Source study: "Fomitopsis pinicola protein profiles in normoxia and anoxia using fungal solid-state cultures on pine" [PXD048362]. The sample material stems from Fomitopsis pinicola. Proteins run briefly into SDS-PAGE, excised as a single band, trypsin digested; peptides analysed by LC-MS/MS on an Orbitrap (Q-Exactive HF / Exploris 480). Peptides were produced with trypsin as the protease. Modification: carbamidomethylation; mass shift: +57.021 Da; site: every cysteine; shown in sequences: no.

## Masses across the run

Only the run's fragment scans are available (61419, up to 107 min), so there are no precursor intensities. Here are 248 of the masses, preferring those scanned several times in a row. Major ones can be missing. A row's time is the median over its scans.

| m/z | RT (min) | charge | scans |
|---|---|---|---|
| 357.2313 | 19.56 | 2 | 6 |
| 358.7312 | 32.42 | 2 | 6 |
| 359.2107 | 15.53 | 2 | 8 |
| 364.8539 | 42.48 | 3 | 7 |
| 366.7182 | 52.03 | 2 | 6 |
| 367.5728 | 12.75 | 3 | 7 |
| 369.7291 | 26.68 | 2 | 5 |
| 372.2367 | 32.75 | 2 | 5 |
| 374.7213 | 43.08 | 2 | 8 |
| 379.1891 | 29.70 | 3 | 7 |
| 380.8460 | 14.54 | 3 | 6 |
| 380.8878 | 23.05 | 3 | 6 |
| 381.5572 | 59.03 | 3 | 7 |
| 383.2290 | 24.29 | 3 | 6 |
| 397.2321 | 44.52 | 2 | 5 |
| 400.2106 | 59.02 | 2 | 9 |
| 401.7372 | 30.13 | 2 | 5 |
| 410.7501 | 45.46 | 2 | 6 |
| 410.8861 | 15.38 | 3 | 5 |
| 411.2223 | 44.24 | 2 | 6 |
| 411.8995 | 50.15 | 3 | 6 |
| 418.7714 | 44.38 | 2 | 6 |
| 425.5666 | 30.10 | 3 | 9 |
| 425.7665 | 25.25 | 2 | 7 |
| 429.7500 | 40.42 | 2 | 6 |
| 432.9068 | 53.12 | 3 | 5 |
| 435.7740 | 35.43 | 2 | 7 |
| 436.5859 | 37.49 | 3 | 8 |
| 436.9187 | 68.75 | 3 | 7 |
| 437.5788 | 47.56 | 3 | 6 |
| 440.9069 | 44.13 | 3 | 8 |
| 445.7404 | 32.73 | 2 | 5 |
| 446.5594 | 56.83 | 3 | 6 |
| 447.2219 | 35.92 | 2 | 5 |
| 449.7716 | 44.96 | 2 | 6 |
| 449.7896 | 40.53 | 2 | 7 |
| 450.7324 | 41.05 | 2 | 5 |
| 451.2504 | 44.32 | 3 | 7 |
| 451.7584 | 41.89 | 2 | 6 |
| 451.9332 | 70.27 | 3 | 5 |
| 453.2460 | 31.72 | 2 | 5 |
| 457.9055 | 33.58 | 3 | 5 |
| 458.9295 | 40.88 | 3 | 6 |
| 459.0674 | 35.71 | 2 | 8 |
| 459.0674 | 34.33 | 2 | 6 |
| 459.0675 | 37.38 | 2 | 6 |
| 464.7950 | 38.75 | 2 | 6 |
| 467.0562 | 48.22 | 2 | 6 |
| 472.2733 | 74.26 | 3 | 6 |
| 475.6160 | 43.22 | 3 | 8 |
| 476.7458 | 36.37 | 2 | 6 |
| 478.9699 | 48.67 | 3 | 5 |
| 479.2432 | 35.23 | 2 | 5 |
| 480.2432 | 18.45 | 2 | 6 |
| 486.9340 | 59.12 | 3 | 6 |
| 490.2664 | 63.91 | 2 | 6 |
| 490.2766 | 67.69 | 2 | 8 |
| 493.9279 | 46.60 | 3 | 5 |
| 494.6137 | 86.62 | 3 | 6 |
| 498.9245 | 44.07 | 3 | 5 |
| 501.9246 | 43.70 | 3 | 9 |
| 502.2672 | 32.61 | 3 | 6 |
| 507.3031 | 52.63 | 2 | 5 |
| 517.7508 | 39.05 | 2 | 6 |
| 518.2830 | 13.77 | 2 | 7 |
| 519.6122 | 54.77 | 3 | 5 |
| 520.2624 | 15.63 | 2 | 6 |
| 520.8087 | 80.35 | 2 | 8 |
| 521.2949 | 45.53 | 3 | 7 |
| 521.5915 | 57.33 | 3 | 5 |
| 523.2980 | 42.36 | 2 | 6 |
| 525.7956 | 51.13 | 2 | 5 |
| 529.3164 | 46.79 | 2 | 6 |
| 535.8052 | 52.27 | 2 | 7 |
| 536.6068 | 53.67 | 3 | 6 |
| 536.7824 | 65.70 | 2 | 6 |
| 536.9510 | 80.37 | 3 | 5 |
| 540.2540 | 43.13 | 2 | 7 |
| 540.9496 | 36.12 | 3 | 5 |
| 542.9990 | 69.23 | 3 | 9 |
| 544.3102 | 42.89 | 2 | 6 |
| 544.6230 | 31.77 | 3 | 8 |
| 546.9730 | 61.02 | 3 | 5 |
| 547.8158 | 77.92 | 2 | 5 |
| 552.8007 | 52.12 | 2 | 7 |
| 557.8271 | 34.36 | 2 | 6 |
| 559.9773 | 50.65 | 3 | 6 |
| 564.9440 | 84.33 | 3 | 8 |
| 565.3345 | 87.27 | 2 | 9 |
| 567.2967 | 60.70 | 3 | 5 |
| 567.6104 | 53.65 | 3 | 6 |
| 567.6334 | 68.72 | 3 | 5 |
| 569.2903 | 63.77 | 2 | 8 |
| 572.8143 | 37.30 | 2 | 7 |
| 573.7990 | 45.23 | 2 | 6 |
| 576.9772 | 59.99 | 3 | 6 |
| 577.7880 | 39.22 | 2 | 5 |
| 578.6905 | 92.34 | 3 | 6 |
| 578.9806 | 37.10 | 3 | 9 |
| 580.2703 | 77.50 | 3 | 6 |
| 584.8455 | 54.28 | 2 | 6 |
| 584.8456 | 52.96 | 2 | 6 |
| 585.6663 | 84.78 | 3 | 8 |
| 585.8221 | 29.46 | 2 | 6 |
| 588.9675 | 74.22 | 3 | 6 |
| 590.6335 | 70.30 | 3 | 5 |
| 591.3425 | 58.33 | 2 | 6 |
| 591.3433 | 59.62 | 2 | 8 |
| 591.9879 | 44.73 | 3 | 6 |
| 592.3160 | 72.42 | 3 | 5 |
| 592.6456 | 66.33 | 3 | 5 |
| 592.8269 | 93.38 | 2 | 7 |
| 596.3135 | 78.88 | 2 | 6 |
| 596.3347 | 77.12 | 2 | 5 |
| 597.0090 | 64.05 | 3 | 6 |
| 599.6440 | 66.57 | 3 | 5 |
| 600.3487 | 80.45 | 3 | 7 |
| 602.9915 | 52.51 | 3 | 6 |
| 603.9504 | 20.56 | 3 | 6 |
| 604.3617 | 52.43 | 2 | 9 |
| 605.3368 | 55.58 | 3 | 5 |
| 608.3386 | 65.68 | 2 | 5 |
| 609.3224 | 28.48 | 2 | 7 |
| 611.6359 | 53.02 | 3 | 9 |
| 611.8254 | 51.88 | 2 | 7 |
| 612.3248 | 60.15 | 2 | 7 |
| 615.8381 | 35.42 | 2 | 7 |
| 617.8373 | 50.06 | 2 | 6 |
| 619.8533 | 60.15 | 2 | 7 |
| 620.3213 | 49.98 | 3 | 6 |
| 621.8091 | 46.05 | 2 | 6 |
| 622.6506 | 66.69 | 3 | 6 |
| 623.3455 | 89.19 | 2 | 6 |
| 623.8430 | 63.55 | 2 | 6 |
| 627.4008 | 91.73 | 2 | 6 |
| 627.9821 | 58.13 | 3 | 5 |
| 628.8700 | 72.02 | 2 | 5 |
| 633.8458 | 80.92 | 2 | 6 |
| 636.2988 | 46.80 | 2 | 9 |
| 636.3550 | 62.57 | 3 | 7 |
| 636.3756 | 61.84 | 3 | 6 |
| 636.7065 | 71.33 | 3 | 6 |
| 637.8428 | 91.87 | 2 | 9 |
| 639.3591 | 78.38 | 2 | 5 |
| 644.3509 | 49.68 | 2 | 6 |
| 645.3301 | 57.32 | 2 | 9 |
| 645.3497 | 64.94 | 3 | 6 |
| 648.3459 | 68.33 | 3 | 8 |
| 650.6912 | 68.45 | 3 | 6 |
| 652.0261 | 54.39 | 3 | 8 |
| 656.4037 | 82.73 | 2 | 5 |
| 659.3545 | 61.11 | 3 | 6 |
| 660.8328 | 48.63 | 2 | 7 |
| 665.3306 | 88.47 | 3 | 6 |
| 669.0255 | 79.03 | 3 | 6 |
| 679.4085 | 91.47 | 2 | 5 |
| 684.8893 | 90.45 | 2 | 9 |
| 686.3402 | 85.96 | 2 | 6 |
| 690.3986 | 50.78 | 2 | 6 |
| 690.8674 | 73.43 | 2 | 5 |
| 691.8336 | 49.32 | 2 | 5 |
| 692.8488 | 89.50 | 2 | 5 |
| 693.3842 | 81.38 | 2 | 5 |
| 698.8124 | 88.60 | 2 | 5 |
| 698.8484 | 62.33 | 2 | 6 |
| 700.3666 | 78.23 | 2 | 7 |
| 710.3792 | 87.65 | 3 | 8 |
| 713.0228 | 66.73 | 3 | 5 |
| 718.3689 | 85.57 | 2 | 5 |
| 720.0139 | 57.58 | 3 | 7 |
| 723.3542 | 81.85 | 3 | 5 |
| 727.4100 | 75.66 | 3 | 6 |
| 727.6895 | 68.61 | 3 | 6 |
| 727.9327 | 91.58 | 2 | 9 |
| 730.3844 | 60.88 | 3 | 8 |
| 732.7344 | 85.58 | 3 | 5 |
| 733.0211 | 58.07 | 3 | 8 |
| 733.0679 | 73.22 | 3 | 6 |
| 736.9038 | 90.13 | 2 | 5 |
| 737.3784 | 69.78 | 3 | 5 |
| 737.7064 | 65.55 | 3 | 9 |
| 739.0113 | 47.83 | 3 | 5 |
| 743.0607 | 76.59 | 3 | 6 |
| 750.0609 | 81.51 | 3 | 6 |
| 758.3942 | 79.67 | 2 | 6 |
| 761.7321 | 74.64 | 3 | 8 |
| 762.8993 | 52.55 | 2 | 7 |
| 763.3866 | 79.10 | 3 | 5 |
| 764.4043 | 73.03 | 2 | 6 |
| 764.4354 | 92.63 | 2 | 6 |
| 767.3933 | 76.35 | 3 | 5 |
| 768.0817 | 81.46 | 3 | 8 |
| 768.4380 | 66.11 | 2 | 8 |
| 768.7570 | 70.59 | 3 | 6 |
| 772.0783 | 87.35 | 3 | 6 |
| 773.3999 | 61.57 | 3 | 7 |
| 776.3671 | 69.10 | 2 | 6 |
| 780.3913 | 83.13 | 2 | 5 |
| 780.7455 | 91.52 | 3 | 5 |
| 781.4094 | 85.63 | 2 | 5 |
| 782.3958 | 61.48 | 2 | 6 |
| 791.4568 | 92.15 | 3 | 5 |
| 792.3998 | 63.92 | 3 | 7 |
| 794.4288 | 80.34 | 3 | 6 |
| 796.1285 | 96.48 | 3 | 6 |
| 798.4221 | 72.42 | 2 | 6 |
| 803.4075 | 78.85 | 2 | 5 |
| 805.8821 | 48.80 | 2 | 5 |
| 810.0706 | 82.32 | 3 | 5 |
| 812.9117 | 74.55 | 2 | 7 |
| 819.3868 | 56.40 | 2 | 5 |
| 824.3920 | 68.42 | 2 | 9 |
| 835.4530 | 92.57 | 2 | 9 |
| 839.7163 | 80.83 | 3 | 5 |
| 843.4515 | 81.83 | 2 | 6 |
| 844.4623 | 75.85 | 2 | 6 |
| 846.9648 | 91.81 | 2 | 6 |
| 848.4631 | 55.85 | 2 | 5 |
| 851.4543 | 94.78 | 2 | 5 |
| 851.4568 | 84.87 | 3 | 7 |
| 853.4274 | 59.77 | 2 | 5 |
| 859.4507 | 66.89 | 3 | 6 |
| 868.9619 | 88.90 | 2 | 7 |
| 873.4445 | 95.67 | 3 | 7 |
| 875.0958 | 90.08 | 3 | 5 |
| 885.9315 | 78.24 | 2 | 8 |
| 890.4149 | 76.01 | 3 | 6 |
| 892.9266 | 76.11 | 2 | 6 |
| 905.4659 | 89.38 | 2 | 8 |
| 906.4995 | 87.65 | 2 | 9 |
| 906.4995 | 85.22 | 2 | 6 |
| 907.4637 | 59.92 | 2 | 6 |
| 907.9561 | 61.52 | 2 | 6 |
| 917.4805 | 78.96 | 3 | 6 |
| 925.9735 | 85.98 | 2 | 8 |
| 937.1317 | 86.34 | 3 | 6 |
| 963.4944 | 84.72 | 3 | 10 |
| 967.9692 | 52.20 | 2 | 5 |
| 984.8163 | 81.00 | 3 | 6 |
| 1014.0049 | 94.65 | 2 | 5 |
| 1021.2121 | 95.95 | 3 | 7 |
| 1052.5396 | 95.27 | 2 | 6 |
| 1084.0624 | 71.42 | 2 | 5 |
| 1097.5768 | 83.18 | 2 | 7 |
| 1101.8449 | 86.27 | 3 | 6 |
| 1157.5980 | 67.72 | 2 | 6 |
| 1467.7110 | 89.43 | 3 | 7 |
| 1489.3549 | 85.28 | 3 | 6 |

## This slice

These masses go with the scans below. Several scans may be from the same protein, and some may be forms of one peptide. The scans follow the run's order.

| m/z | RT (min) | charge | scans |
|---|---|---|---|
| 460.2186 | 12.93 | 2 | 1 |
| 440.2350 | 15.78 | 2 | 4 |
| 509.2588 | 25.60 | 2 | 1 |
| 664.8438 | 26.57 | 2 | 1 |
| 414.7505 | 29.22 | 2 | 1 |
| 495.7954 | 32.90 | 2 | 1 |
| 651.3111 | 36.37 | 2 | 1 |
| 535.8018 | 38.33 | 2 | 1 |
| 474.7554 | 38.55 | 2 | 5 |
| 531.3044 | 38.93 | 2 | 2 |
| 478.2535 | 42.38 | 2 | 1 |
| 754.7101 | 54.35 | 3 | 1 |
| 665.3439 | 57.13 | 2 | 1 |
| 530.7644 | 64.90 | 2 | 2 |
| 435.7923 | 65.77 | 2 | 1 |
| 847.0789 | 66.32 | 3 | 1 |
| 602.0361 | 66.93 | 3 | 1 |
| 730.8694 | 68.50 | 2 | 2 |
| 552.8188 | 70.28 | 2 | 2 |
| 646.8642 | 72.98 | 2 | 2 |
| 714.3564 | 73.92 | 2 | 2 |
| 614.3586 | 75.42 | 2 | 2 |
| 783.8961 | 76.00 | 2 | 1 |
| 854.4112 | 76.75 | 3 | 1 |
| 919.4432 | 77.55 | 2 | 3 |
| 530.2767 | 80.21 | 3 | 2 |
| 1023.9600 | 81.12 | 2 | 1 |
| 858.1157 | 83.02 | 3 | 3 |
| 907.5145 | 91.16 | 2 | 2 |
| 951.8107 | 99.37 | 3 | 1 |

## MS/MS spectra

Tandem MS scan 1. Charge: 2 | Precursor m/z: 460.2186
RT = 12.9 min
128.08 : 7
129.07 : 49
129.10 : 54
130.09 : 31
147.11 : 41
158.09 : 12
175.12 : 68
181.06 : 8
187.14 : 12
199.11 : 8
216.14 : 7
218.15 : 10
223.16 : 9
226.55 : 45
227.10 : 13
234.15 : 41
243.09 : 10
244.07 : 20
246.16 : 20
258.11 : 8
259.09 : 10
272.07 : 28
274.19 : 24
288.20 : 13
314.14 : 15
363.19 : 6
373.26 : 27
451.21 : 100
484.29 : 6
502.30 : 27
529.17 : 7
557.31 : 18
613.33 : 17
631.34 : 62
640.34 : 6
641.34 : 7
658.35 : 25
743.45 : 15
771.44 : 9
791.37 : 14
Fragment annotation:
175.12  y1 +R
274.19  y2 +V
373.26  y3 +V
502.30  y4 +E
631.34  y5 +E
791.37  y6 +C
158.09  y1-NH3
484.29  y4-H2O
613.33  y5-H2O
272.07  b2-NH3
529.17  b4-H2O
451.21  prec-H2O 2+
259.09  EE internal
Candidate: QCEEVVR
Est. probability: 99%
Could also be: none close
Protein: Peptide hydrolase (FOMPIDRAFT_1060019, S8E916, Fomitopsis schrenkii)

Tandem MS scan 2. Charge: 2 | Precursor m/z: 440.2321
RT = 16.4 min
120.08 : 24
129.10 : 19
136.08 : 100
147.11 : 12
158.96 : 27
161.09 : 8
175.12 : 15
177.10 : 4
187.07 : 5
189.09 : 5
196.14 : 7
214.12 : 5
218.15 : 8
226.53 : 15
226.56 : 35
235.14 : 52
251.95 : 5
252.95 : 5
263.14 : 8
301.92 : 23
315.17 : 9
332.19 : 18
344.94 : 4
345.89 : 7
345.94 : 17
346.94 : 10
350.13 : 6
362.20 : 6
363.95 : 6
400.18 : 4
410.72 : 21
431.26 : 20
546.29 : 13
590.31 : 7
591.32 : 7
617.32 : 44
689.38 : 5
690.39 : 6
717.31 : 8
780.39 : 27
Fragment annotation:
147.11  y1 +K
218.15  y2 +A
332.19  y3 +N
431.26  y4 +V
546.29  y5 +D
617.32  y6 +A
780.39  y7 +Y
263.14  b2 +VY
129.10  y1-H2O
315.17  y3-NH3
235.14  a2
187.07  AD internal
214.12  VN internal
350.13  YAD internal
400.18  ADVN internal
136.08  imm(Y)
Candidate: VYADVNAK
Est. probability: 99%
Could also be: none close
Protein: Casein kinase II subunit alpha (FOMPIDRAFT_1024335, S8FLA8, Fomitopsis schrenkii)

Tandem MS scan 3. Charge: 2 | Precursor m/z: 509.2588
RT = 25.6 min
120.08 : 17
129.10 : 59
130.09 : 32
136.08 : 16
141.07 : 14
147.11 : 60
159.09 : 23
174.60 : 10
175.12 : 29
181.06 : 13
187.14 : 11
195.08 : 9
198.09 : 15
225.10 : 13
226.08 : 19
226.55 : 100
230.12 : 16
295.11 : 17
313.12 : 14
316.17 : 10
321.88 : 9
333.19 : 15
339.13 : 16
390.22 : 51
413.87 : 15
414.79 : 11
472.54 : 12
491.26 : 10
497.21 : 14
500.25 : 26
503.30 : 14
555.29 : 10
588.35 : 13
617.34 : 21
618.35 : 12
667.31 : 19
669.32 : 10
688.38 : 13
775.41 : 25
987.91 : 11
Fragment annotation:
147.11  y1 +K
333.19  y2 +W
390.22  y3 +G
503.30  y4 +I
617.34  y5 +N
688.38  y6 +A
775.41  y7 +S
129.10  y1-H2O
130.09  y1-NH3
316.17  y2-NH3
225.10  b2-H2O
226.08  b2-NH3
313.12  b3-NH3
497.21  b5-H2O
667.31  b7-H2O
500.25  prec-H2O 2+
159.09  imm(W)
Candidate: QNSANIGWK
Est. probability: 99%
Could also be: none close
Protein: Major facilitator superfamily (MFS) profile domain-containing protein (FOMPIDRAFT_1049619, S8E7C6, Fomitopsis schrenkii)

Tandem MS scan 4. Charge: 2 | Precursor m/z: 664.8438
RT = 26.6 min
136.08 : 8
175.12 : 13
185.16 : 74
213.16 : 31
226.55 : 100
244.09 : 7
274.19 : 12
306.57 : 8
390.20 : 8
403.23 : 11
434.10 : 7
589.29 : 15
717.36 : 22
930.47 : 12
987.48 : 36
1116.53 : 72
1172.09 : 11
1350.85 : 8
Fragment annotation:
175.12  y1 +R
274.19  y2 +V
403.23  y3 +E
589.29  y5 +AD
717.36  y6 +Q
930.47  y9 +GGV
987.48  y10 +G
1116.53  y11 +E
213.16  b2 +VI
185.16  a2
Candidate: VIEGGGVQADEVR
Est. probability: 99%
Could also be: none close
Protein: Major facilitator superfamily (MFS) profile domain-containing protein (FOMPIDRAFT_1049619, S8E7C6, Fomitopsis schrenkii)

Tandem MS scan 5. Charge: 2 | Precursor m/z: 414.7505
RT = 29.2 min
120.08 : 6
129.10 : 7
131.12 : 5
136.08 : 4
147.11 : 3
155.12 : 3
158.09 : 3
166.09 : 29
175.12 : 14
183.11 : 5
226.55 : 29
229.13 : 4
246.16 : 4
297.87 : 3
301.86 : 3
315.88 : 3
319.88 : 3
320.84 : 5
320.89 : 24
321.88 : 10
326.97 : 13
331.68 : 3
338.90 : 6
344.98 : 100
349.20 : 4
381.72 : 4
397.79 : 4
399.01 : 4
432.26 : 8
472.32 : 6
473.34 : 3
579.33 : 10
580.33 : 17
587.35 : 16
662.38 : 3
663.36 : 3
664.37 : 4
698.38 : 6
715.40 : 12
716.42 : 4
Fragment annotation:
175.12  y1 +R
246.16  y2 +A
472.32  y4 +II
587.35  y5 +D
715.40  y6 +Q
158.09  y1-NH3
229.13  y2-NH3
698.38  y6-NH3
349.20  y6-H2O 2+
Candidate: IQDIIAR
Est. probability: 98%
Could also be: none close
Protein: Coatomer subunit delta (FOMPIDRAFT_1142261, S8EEF8, Fomitopsis schrenkii)

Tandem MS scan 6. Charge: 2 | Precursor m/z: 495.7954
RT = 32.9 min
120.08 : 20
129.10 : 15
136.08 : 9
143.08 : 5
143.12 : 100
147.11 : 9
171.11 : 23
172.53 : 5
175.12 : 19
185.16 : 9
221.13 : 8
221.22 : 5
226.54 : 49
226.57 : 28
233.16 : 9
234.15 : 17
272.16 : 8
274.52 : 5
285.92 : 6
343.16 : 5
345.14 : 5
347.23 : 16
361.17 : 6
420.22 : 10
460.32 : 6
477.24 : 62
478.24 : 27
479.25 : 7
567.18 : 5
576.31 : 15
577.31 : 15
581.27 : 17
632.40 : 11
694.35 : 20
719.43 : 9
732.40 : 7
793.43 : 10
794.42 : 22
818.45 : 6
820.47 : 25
Fragment annotation:
147.11  y1 +K
234.15  y2 +S
347.23  y3 +I
460.32  y4 +I
632.40  y6 +TA
719.43  y7 +S
820.47  y8 +T
171.11  b2 +GI
272.16  b3 +T
129.10  y1-H2O
143.12  a2
Candidate: GITSTAIISK
Est. probability: 99%
Could also be: none close
Protein: Uncharacterized protein (FOMPIDRAFT_1061802, S8F7C0, Fomitopsis schrenkii)
Likely interfering peptide: SQVHEIVLVGGSTR, charge 3, m/z 494.61; its peaks: y1 175.12, y4 420.22, y5 477.24, y6 576.31, b5 581.27, b6 694.35, b7 793.43

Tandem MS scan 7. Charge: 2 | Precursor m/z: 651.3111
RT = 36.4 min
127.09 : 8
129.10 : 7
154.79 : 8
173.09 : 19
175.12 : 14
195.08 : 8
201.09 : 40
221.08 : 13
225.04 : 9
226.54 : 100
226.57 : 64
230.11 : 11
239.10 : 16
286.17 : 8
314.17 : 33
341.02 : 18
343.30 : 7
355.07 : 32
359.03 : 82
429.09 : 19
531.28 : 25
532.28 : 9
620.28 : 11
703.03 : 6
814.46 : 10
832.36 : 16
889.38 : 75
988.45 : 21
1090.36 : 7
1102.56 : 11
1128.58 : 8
Fragment annotation:
175.12  y1 +R
620.28  y5
832.36  y7 +PD
889.38  y8 +G
988.45  y9 +V
201.09  b2 +AE
314.17  b3 +L
173.09  a2
286.17  a3
Candidate: AELVGPDCDAVR
Est. probability: 99%
Could also be: none close
Protein: Uncharacterized protein (FOMPIDRAFT_1061802, S8F7C0, Fomitopsis schrenkii)

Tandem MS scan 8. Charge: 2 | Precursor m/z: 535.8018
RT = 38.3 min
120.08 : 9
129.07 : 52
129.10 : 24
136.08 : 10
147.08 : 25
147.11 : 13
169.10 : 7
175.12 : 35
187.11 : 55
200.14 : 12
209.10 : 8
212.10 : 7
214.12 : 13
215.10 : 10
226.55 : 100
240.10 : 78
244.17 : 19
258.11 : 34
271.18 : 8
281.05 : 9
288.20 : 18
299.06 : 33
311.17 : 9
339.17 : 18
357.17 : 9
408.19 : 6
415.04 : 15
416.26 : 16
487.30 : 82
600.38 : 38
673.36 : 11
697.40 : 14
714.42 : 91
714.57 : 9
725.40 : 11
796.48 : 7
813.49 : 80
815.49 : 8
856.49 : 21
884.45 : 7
Fragment annotation:
175.12  y1 +R
288.20  y2 +I
416.26  y3 +Q
487.30  y4 +A
600.38  y5 +L
714.42  y6 +N
813.49  y7 +V
258.11  b2 +EQ
357.17  b3 +V
271.18  y2-NH3
697.40  y6-NH3
796.48  y7-NH3
240.10  b2-H2O
339.17  b3-H2O
214.12  VN internal
Candidate: EQVNLAQIR
Est. probability: 99%
Could also be: none close
Protein: Coatomer subunit delta (FOMPIDRAFT_1142261, S8EEF8, Fomitopsis schrenkii)

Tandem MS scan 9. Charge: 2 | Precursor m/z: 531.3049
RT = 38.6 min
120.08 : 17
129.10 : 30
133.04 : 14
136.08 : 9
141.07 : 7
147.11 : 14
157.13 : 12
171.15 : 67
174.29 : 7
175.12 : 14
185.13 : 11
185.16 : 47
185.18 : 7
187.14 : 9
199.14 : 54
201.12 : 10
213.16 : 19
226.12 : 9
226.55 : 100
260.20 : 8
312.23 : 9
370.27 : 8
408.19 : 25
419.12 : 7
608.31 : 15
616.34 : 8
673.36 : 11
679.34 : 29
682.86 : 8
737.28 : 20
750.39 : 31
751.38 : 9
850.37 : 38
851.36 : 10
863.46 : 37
Fragment annotation:
147.11  y1 +K
408.19  y3 +CT
608.31  y5 +SI
679.34  y6 +A
750.39  y7 +A
863.46  y8 +L
199.14  b2 +VV
312.23  b3 +L
129.10  y1-H2O
171.15  a2
133.04  imm(C(cam))
Candidate: VVLAASICTK
Est. probability: 99%
Could also be: none close
Protein: Coatomer subunit delta (FOMPIDRAFT_1142261, S8EEF8, Fomitopsis schrenkii)

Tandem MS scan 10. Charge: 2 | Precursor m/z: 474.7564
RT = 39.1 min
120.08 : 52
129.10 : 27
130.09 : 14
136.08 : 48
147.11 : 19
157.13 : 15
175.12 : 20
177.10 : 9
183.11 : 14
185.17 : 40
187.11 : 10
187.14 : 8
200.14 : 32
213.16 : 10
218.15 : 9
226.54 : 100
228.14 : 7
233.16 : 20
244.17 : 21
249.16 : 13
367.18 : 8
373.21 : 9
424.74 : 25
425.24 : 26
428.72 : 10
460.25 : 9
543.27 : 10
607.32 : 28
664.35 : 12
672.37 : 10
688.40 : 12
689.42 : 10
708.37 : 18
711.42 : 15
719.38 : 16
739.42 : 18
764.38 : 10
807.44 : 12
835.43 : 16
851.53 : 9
Fragment annotation: none
Candidate: unassigned

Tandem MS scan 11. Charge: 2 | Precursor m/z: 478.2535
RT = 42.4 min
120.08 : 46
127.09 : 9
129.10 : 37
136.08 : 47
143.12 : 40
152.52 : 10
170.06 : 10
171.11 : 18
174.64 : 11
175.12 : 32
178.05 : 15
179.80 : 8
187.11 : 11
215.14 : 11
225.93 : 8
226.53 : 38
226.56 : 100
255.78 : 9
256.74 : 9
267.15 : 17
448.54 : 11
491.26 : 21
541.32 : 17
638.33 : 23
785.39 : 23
Fragment annotation:
175.12  y1 +R
491.26  y5
638.33  y6 +F
785.39  y7 +F
171.11  b2 +AV
143.12  a2
120.08  imm(F)
Candidate: AVFFTSAGR
Est. probability: 99%
Could also be: none close
Protein: DNA damage-binding protein 1 (FOMPIDRAFT_1027396, S8EJ22, Fomitopsis schrenkii)

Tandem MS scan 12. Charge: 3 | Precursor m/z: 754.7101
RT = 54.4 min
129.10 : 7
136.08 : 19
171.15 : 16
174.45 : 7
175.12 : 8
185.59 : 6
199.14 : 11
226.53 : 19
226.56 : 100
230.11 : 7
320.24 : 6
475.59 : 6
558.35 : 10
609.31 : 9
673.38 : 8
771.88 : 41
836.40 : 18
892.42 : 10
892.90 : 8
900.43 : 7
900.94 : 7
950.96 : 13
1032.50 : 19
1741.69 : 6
Fragment annotation:
175.12  y1 +R
558.35  y5
673.38  y6 +D
609.31  y11 2+
771.88  y14 2+ +PEV
836.40  y15 2+ +E
900.43  y16 2+ +Q
950.96  y17 2+ +T
1032.50  y18 2+ +Y
199.14  b2 +VV
171.15  a2
230.11  TQ internal
136.08  imm(Y)
Candidate: VVYTQEPEVWTAADDGAVRR
Est. probability: 90%
Could also be: none close
Protein: Uncharacterized protein (FOMPIDRAFT_1061802, S8F7C0, Fomitopsis schrenkii)

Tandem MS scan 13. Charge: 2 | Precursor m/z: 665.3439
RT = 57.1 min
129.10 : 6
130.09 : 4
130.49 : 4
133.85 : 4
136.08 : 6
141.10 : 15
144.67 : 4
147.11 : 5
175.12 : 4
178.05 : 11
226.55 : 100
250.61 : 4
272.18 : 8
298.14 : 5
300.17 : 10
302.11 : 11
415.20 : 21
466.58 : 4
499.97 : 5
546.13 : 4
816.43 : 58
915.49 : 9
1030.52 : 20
Fragment annotation:
175.12  y1 +R
816.43  y7
915.49  y8 +V
1030.52  y9 +D
300.17  b2 +IW
415.20  b3 +D
272.18  a2
302.11  WD internal
Candidate: IWDVPSESQIR
Est. probability: 85%
Could also be: something else 15%
Protein: Uncharacterized protein (FOMPIDRAFT_1061802, S8F7C0, Fomitopsis schrenkii)

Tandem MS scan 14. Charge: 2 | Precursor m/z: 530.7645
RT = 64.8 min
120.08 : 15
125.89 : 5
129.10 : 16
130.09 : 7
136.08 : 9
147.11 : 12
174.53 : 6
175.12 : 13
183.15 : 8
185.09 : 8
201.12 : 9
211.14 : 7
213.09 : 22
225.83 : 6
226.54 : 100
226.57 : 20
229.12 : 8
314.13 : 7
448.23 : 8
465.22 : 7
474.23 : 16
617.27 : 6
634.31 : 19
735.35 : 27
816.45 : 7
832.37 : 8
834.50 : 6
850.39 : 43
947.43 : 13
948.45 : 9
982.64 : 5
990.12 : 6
Fragment annotation:
175.12  y1 +R
448.23  y3 +SW
634.31  y4 +W
735.35  y5 +T
850.39  y6 +D
947.43  y7 +P
474.23  y7 2+
211.14  b2 +LP
832.37  y6-H2O
465.22  y7-H2O 2+
183.15  a2
314.13  PDT internal
Candidate: LPDTWSWR
Est. probability: 99%
Could also be: none close
Protein: Major facilitator superfamily (MFS) profile domain-containing protein (FOMPIDRAFT_1049619, S8E7C6, Fomitopsis schrenkii)

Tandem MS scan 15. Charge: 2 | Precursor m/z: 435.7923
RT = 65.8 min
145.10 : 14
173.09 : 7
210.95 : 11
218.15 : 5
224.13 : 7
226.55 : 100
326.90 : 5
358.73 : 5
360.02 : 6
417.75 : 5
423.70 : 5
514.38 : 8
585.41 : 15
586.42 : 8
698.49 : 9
Fragment annotation:
514.38  y4
585.41  y5 +A
698.49  y6 +I
173.09  b2 +TA
145.10  a2
Candidate: TAIALLLR
Est. probability: 90%
Could also be: none close
Protein: N-acetyltransferase domain-containing protein (FOMPIDRAFT_1120717, S8FSQ3, Fomitopsis schrenkii)

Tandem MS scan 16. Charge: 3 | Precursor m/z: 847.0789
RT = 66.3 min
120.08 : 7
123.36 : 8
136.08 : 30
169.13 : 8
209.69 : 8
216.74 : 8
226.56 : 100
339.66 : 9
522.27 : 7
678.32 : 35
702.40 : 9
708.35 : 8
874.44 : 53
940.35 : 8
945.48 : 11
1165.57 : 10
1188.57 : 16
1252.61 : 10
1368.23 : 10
Fragment annotation:
678.32  y5
339.66  y5 2+
874.44  y7 +PV
945.48  y8 +A
1165.57  y10 +GY
1252.61  y11 +S
1188.57  b15
522.27  b7-H2O
136.08  imm(Y)
Candidate: VAAGGPSGGSYLGGGVSGYAPVPQRYD
Est. probability: 60%
Could also be: something else 40%
Protein: Coatomer subunit delta (FOMPIDRAFT_1142261, S8EEF8, Fomitopsis schrenkii), if the peptide is right

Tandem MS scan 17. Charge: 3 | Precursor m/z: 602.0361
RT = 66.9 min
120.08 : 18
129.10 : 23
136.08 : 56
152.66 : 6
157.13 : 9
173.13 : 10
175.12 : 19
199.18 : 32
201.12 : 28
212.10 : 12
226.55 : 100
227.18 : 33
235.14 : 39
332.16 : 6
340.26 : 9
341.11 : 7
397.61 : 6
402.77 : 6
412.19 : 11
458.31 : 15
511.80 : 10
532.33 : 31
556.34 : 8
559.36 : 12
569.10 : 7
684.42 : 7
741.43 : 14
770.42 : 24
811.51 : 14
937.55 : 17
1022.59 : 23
Fragment annotation:
811.51  y8
1022.59  y10 +PN
511.80  y10 2+
227.18  b2 +II
340.26  b3 +L
129.10  y1-H2O
199.18  a2
Candidate: IILLSLEPNPGAKPTLK
Est. probability: 90%
Could also be: none close
Protein: DNA damage-binding protein 1 (FOMPIDRAFT_1027396, S8EJ22, Fomitopsis schrenkii)
Likely interfering peptide: RTGQIVDVPVGPELLGR, charge 3, m/z 602.68; its peaks: y1 175.12, y4 458.31, y7 741.43, b7 770.42, y9 937.55

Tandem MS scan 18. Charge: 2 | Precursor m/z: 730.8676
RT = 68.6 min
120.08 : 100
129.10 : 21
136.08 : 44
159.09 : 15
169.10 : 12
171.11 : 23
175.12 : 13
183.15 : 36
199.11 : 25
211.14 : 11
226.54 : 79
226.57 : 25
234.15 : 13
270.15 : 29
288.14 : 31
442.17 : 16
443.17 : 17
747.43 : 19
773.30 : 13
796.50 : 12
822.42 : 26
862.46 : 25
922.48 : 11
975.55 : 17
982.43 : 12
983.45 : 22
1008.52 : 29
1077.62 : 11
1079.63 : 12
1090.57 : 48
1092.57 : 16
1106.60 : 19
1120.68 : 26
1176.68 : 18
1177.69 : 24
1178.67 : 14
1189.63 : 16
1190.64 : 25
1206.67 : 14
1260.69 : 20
Fragment annotation:
234.15  y2 +SK
822.42  y8
1008.52  y10 +SV
129.10  y1-H2O
288.14  b3-H2O
120.08  imm(F)
Candidate: GTFFSVSSSDLVSK
Est. probability: 60%
Could also be: something else 40%
Protein: vesicle-fusing ATPase (FOMPIDRAFT_1037661, S8DZZ1, Fomitopsis schrenkii), if the peptide is right

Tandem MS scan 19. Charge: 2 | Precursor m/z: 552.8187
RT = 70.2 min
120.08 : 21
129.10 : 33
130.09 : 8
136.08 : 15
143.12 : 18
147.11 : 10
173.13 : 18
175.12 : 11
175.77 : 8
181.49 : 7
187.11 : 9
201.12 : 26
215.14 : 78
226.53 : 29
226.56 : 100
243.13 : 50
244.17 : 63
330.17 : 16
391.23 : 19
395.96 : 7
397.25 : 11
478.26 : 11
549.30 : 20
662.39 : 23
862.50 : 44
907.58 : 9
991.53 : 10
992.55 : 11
Fragment annotation:
147.11  y1 +K
244.17  y2 +P
391.23  y3 +F
478.26  y4 +S
549.30  y5 +A
662.39  y6 +L
862.50  y8 +SL
991.53  y9 +E
243.13  b2 +IE
330.17  b3 +S
129.10  y1-H2O
130.09  y1-NH3
215.14  a2
173.13  SL-CO internal
201.12  SL internal
120.08  imm(F)
Candidate: IESLLASFPK
Est. probability: 99%
Could also be: none close
Protein: Coatomer subunit delta (FOMPIDRAFT_1142261, S8EEF8, Fomitopsis schrenkii)

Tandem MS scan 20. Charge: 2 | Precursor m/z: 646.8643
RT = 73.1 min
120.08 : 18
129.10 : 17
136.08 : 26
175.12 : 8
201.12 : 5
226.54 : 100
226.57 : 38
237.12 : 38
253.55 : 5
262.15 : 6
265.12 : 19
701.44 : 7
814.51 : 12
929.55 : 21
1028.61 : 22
Fragment annotation:
175.12  y1 +R
701.44  y6
814.51  y7 +L
929.55  y8 +D
1028.61  y9 +V
265.12  b2 +TY
237.12  a2
136.08  imm(Y)
Candidate: TYVDLTNIVVR
Est. probability: 99%
Could also be: none close
Protein: Peptide hydrolase (FOMPIDRAFT_1060019, S8E916, Fomitopsis schrenkii)

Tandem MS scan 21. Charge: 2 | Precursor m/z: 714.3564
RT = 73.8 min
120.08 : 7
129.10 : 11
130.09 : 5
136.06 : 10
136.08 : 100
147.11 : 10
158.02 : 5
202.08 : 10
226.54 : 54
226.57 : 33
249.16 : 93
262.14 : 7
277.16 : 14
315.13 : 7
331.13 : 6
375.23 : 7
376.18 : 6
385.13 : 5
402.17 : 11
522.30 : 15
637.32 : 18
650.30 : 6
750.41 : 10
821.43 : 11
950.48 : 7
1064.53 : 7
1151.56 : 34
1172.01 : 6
Fragment annotation:
147.11  y1 +K
262.14  y2 +D
375.23  y3 +L
522.30  y4 +F
637.32  y5 +D
750.41  y6 +I
821.43  y7 +A
950.48  y8 +E
1064.53  y9 +N
1151.56  y10 +S
277.16  b2 +YI
129.10  y1-H2O
130.09  y1-NH3
249.16  a2
202.08  SN internal
315.13  NEA internal
331.13  SNE internal
402.17  SNEA internal
120.08  imm(F)
136.08  imm(Y)
Candidate: YISNEAIDFLDK
Est. probability: 99%
Could also be: none close
Protein: Casein kinase II subunit alpha (FOMPIDRAFT_1024335, S8FLA8, Fomitopsis schrenkii)

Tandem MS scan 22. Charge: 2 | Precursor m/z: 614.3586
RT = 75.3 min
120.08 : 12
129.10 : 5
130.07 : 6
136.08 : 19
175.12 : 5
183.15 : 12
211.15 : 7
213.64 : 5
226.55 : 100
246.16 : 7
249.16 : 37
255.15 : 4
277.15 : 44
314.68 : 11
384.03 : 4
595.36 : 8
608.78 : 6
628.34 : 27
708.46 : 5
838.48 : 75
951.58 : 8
Fragment annotation:
175.12  y1 +R
246.16  y2 +A
628.34  y6
314.68  y6 2+
838.48  y8 +PL
277.15  b2 +IY
249.16  a2
183.15  IP-CO internal
211.15  IP internal
136.08  imm(Y)
Candidate: IYIPLPGVEAR
Est. probability: 99%
Could also be: none close
Protein: vesicle-fusing ATPase (FOMPIDRAFT_1037661, S8DZZ1, Fomitopsis schrenkii)

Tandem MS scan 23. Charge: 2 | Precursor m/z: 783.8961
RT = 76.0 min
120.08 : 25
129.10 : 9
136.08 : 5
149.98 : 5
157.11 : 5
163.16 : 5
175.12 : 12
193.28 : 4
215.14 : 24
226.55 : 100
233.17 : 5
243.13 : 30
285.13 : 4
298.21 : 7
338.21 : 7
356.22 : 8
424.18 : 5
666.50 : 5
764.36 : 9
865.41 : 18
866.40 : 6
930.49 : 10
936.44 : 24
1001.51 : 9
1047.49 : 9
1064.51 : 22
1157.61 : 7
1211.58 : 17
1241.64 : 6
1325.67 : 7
Fragment annotation:
175.12  y1 +R
764.36  y6
865.41  y7 +T
936.44  y8 +A
1064.51  y9 +Q
1211.58  y10 +F
243.13  b2 +EL
356.22  b3 +L
1047.49  y9-NH3
338.21  b3-H2O
1001.51  b9-H2O
215.14  a2
120.08  imm(F)
Candidate: ELLFQATSEEMIR
Est. probability: 99%
Could also be: none close
Protein: Peptide hydrolase (FOMPIDRAFT_1060019, S8E916, Fomitopsis schrenkii)

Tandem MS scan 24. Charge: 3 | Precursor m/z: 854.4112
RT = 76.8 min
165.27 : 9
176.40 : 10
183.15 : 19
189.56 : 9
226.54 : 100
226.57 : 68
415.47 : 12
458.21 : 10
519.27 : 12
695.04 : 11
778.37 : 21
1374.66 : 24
Fragment annotation:
519.27  y4
778.37  y6 +CV
1374.66  y12
Candidate: VLCADCGTPIVPNSANLCVACLR as its M+1 isotope
Est. probability: 60%
Could also be: something else 40%
Protein: 60S ribosomal export protein NMD3 (FOMPIDRAFT_1038246, S8DU21, Fomitopsis schrenkii), if the peptide is right

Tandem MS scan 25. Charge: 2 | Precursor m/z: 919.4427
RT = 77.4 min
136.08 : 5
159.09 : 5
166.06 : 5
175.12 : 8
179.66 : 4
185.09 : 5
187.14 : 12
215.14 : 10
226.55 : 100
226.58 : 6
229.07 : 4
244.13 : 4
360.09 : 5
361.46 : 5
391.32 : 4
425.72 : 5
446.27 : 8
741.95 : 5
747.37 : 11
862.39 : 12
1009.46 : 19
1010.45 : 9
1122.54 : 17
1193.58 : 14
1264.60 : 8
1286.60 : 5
Fragment annotation:
175.12  y1 +R
446.27  y4 +ISA
747.37  y7 +GED
862.39  y8 +D
1009.46  y9 +F
1122.54  y10 +L
1193.58  y11 +A
1264.60  y12 +A
215.14  b2 +TL
187.14  a2
244.13  TAA internal
Candidate: TLEETAALFDGEDISAR
Est. probability: 95%
Could also be: none close
Protein: Major facilitator superfamily (MFS) profile domain-containing protein (FOMPIDRAFT_1049619, S8E7C6, Fomitopsis schrenkii)

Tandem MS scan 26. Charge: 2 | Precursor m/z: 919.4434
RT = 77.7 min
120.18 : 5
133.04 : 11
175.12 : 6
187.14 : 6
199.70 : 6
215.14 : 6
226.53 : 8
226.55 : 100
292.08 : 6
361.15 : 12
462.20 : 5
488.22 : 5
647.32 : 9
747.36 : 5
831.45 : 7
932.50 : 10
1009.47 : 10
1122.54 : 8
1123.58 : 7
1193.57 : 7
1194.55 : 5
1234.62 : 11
The same precursor as scan 25 and at about the same time. Shared peaks include that scan's b2, y1, y7, y9, y10 and y11.
Fragment annotation:
175.12  y1 +R
747.36  y7
1009.47  y9 +FD
1122.54  y10 +L
1193.57  y11 +A
215.14  b2 +TL
187.14  a2
Candidate: TLEETAALFDGEDISAR
Est. probability: 85%
Could also be: something else 15%
Protein: Major facilitator superfamily (MFS) profile domain-containing protein (FOMPIDRAFT_1049619, S8E7C6, Fomitopsis schrenkii)

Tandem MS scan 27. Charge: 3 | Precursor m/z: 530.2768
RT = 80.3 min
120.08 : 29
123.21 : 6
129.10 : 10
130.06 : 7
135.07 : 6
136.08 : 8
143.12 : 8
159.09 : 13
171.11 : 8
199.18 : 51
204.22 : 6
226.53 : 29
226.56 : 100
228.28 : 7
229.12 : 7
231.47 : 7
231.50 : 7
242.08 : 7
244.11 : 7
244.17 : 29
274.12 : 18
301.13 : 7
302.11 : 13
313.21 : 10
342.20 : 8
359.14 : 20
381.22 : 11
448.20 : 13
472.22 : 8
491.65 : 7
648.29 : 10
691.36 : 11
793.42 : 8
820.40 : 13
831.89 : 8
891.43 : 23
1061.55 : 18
Fragment annotation:
244.17  y2 +PK
381.22  y3 +H
691.36  y5 +FY
820.40  y6 +E
891.43  y7 +A
1061.55  y9 +GL
342.20  b3 +LID
129.10  y1-H2O
199.18  a2
359.14  DWG internal
472.22  IDWG internal
120.08  imm(F)
136.08  imm(Y)
159.09  imm(W)
Candidate: LIDWGLAEFYHPK
Est. probability: 99%
Could also be: none close
Protein: Casein kinase II subunit alpha (FOMPIDRAFT_1024335, S8FLA8, Fomitopsis schrenkii)

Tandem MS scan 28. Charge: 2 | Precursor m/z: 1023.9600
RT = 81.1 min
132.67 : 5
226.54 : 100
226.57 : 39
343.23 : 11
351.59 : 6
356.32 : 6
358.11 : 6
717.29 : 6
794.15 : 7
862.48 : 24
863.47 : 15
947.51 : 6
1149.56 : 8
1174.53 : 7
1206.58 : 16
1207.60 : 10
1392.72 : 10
Fragment annotation:
343.23  y3 +PVK
862.48  y8
1149.56  y11 +GDD
1206.58  y12 +G
Candidate: SGSM(ox)EFSVGGDDPGAFFPVK
Est. probability: 60%
Could also be: something else 40%
Protein: Coatomer subunit delta (FOMPIDRAFT_1142261, S8EEF8, Fomitopsis schrenkii), if the peptide is right

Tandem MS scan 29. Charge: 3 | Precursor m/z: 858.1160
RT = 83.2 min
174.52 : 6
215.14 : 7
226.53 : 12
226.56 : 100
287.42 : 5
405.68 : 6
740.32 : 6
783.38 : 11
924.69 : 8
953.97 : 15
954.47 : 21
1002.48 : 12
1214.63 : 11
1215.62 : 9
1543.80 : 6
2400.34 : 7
Fragment annotation:
783.38  y15 2+
953.97  y18 2+ +PPF
1002.48  y19 2+ +P
215.14  b2 +TL
954.47  y18 2+ isotope
Candidate: TLLQLPPPFPPQAAVSDMSVHGNR
Est. probability: 60%
Could also be: something else 40%
Protein: Enhancer of mRNA-decapping protein 4 WD40 repeat region domain-containing protein (DAEQUDRAFT_757242, A0A165Q5L8, Daedalea quercina), if the peptide is right

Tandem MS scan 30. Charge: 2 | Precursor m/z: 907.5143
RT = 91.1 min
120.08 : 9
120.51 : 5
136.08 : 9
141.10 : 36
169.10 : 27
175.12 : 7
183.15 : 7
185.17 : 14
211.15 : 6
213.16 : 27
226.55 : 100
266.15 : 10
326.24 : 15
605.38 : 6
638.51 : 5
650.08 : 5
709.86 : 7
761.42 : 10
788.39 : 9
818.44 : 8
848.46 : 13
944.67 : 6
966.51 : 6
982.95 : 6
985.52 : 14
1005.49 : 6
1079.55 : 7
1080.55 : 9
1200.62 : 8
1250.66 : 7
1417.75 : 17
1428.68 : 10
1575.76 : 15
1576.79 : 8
Fragment annotation:
761.42  y6
818.44  y7 +G
1079.55  y9 +NF
1417.75  y13
213.16  b2 +IV
326.24  b3 +L
185.17  a2
120.08  imm(F)
1080.55  y9 isotope
Candidate: IVLAPAAVNFGPELQFK
Est. probability: 90%
Could also be: none close
Protein: Coatomer subunit delta (FOMPIDRAFT_1142261, S8EEF8, Fomitopsis schrenkii)
Likely interfering peptide: APPIYATTSFVFNNSQHGADLFGLR, charge 3, m/z 908.46; its peaks: b2 169.10, y1 175.12, b3 266.15, y5 605.38, y8 848.46, y9 985.52, y11 1200.62, y14 1575.76

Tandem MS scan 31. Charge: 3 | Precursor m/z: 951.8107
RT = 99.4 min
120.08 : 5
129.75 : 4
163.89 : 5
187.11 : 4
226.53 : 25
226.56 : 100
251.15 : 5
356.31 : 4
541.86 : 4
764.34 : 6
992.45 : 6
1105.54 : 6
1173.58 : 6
Fragment annotation:
764.34  y7
992.45  y9 +DI
1105.54  y10 +L
1173.58  b12
120.08  imm(F)
Candidate: APFDSLAGVSDLVEFTVLDIESSGQTR
Est. probability: 60%
Could also be: something else 40%
Protein: 60S ribosomal export protein NMD3 (FOMPIDRAFT_1038246, S8DU21, Fomitopsis schrenkii), if the peptide is right

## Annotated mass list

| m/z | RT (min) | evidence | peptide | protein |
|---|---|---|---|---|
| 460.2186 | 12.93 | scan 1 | QCEEVVR | Peptide hydrolase (S8E916) |
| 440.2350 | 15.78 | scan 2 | VYADVNAK | Casein kinase II subunit alpha (S8FLA8) |
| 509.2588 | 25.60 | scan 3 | QNSANIGWK | Major facilitator superfamily (MFS) profile domain-containing protein (S8E7C6) |
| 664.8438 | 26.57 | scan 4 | VIEGGGVQADEVR | Major facilitator superfamily (MFS) profile domain-containing protein (S8E7C6) |
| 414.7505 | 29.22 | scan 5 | IQDIIAR | Coatomer subunit delta (S8EEF8) |
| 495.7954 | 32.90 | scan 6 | GITSTAIISK | Uncharacterized protein (S8F7C0) |
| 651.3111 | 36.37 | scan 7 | AELVGPDCDAVR | Uncharacterized protein (S8F7C0) |
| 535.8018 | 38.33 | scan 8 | EQVNLAQIR | Coatomer subunit delta (S8EEF8) |
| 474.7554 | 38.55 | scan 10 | unknown | - |
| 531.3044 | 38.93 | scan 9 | VVLAASICTK | Coatomer subunit delta (S8EEF8) |
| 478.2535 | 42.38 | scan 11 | AVFFTSAGR | DNA damage-binding protein 1 (S8EJ22) |
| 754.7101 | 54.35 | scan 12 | VVYTQEPEVWTAADDGAVRR | Uncharacterized protein (S8F7C0) |
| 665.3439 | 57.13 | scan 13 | IWDVPSESQIR | Uncharacterized protein (S8F7C0) |
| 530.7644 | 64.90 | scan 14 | LPDTWSWR | Major facilitator superfamily (MFS) profile domain-containing protein (S8E7C6) |
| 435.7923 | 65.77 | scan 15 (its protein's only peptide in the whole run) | TAIALLLR | N-acetyltransferase domain-containing protein (S8FSQ3) (rests on one peptide) |
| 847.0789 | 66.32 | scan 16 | VAAGGPSGGSYLGGGVSGYAPVPQRYD (uncertain) | Coatomer subunit delta (S8EEF8), if the peptide is right |
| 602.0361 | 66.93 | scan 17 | IILLSLEPNPGAKPTLK | DNA damage-binding protein 1 (S8EJ22) |
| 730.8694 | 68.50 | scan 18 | GTFFSVSSSDLVSK (uncertain) | vesicle-fusing ATPase (S8DZZ1), if the peptide is right |
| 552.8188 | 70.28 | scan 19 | IESLLASFPK | Coatomer subunit delta (S8EEF8) |
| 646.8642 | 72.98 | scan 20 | TYVDLTNIVVR | Peptide hydrolase (S8E916) |
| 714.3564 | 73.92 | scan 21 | YISNEAIDFLDK | Casein kinase II subunit alpha (S8FLA8) |
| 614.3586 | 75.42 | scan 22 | IYIPLPGVEAR | vesicle-fusing ATPase (S8DZZ1) |
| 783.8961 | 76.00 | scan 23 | ELLFQATSEEMIR | Peptide hydrolase (S8E916) |
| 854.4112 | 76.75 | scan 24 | VLCADCGTPIVPNSANLCVACLR as its M+1 isotope (uncertain) | 60S ribosomal export protein NMD3 (S8DU21), if the peptide is right |
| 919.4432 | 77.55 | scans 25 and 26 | TLEETAALFDGEDISAR | Major facilitator superfamily (MFS) profile domain-containing protein (S8E7C6) |
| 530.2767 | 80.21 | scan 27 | LIDWGLAEFYHPK | Casein kinase II subunit alpha (S8FLA8) |
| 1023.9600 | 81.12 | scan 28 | SGSM(ox)EFSVGGDDPGAFFPVK (uncertain) | Coatomer subunit delta (S8EEF8), if the peptide is right |
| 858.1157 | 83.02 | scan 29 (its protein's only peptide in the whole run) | TLLQLPPPFPPQAAVSDMSVHGNR (uncertain) | Enhancer of mRNA-decapping protein 4 WD40 repeat region domain-containing protein (A0A165Q5L8), if the peptide is right (rests on one peptide) |
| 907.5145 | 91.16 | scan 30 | IVLAPAAVNFGPELQFK | Coatomer subunit delta (S8EEF8) |
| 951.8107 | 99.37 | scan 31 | APFDSLAGVSDLVEFTVLDIESSGQTR (uncertain) | 60S ribosomal export protein NMD3 (S8DU21), if the peptide is right |

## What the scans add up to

- Scans 1, 20 and 23: 3 peptides of Peptide hydrolase (FOMPIDRAFT_1060019, S8E916, Fomitopsis schrenkii). These scans cover residues 96-102, 134-144 and 244-256 of its 860 residues.
- Scans 2, 21 and 27: 3 peptides of Casein kinase II subunit alpha (FOMPIDRAFT_1024335, S8FLA8, Fomitopsis schrenkii). These scans cover residues 12-19, 174-186 and 293-304 of its 343 residues.
- Scans 3, 4, 14, 25 and 26: 4 peptides of Major facilitator superfamily (MFS) profile domain-containing protein (FOMPIDRAFT_1049619, S8E7C6, Fomitopsis schrenkii). These scans cover residues 189-196, 266-274 and 478-507 of its 540 residues.
- Scans 5, 8, 9, 19 and 30: 5 peptides of Coatomer subunit delta (FOMPIDRAFT_1142261, S8EEF8, Fomitopsis schrenkii). These scans cover residues 2-11, 29-38, 123-131, 143-149 and 332-348 of its 532 residues. Scans 16 and 28 may belong here too.
- Scans 6, 7, 12 and 13: 4 peptides of Uncharacterized protein (FOMPIDRAFT_1061802, S8F7C0, Fomitopsis schrenkii). These scans cover residues 205-214, 229-239, 414-425 and 429-448 of its 470 residues.
- Scans 11 and 17: 2 peptides of DNA damage-binding protein 1 (FOMPIDRAFT_1027396, S8EJ22, Fomitopsis schrenkii). These scans cover residues 974-990 and 1145-1153 of its 1254 residues.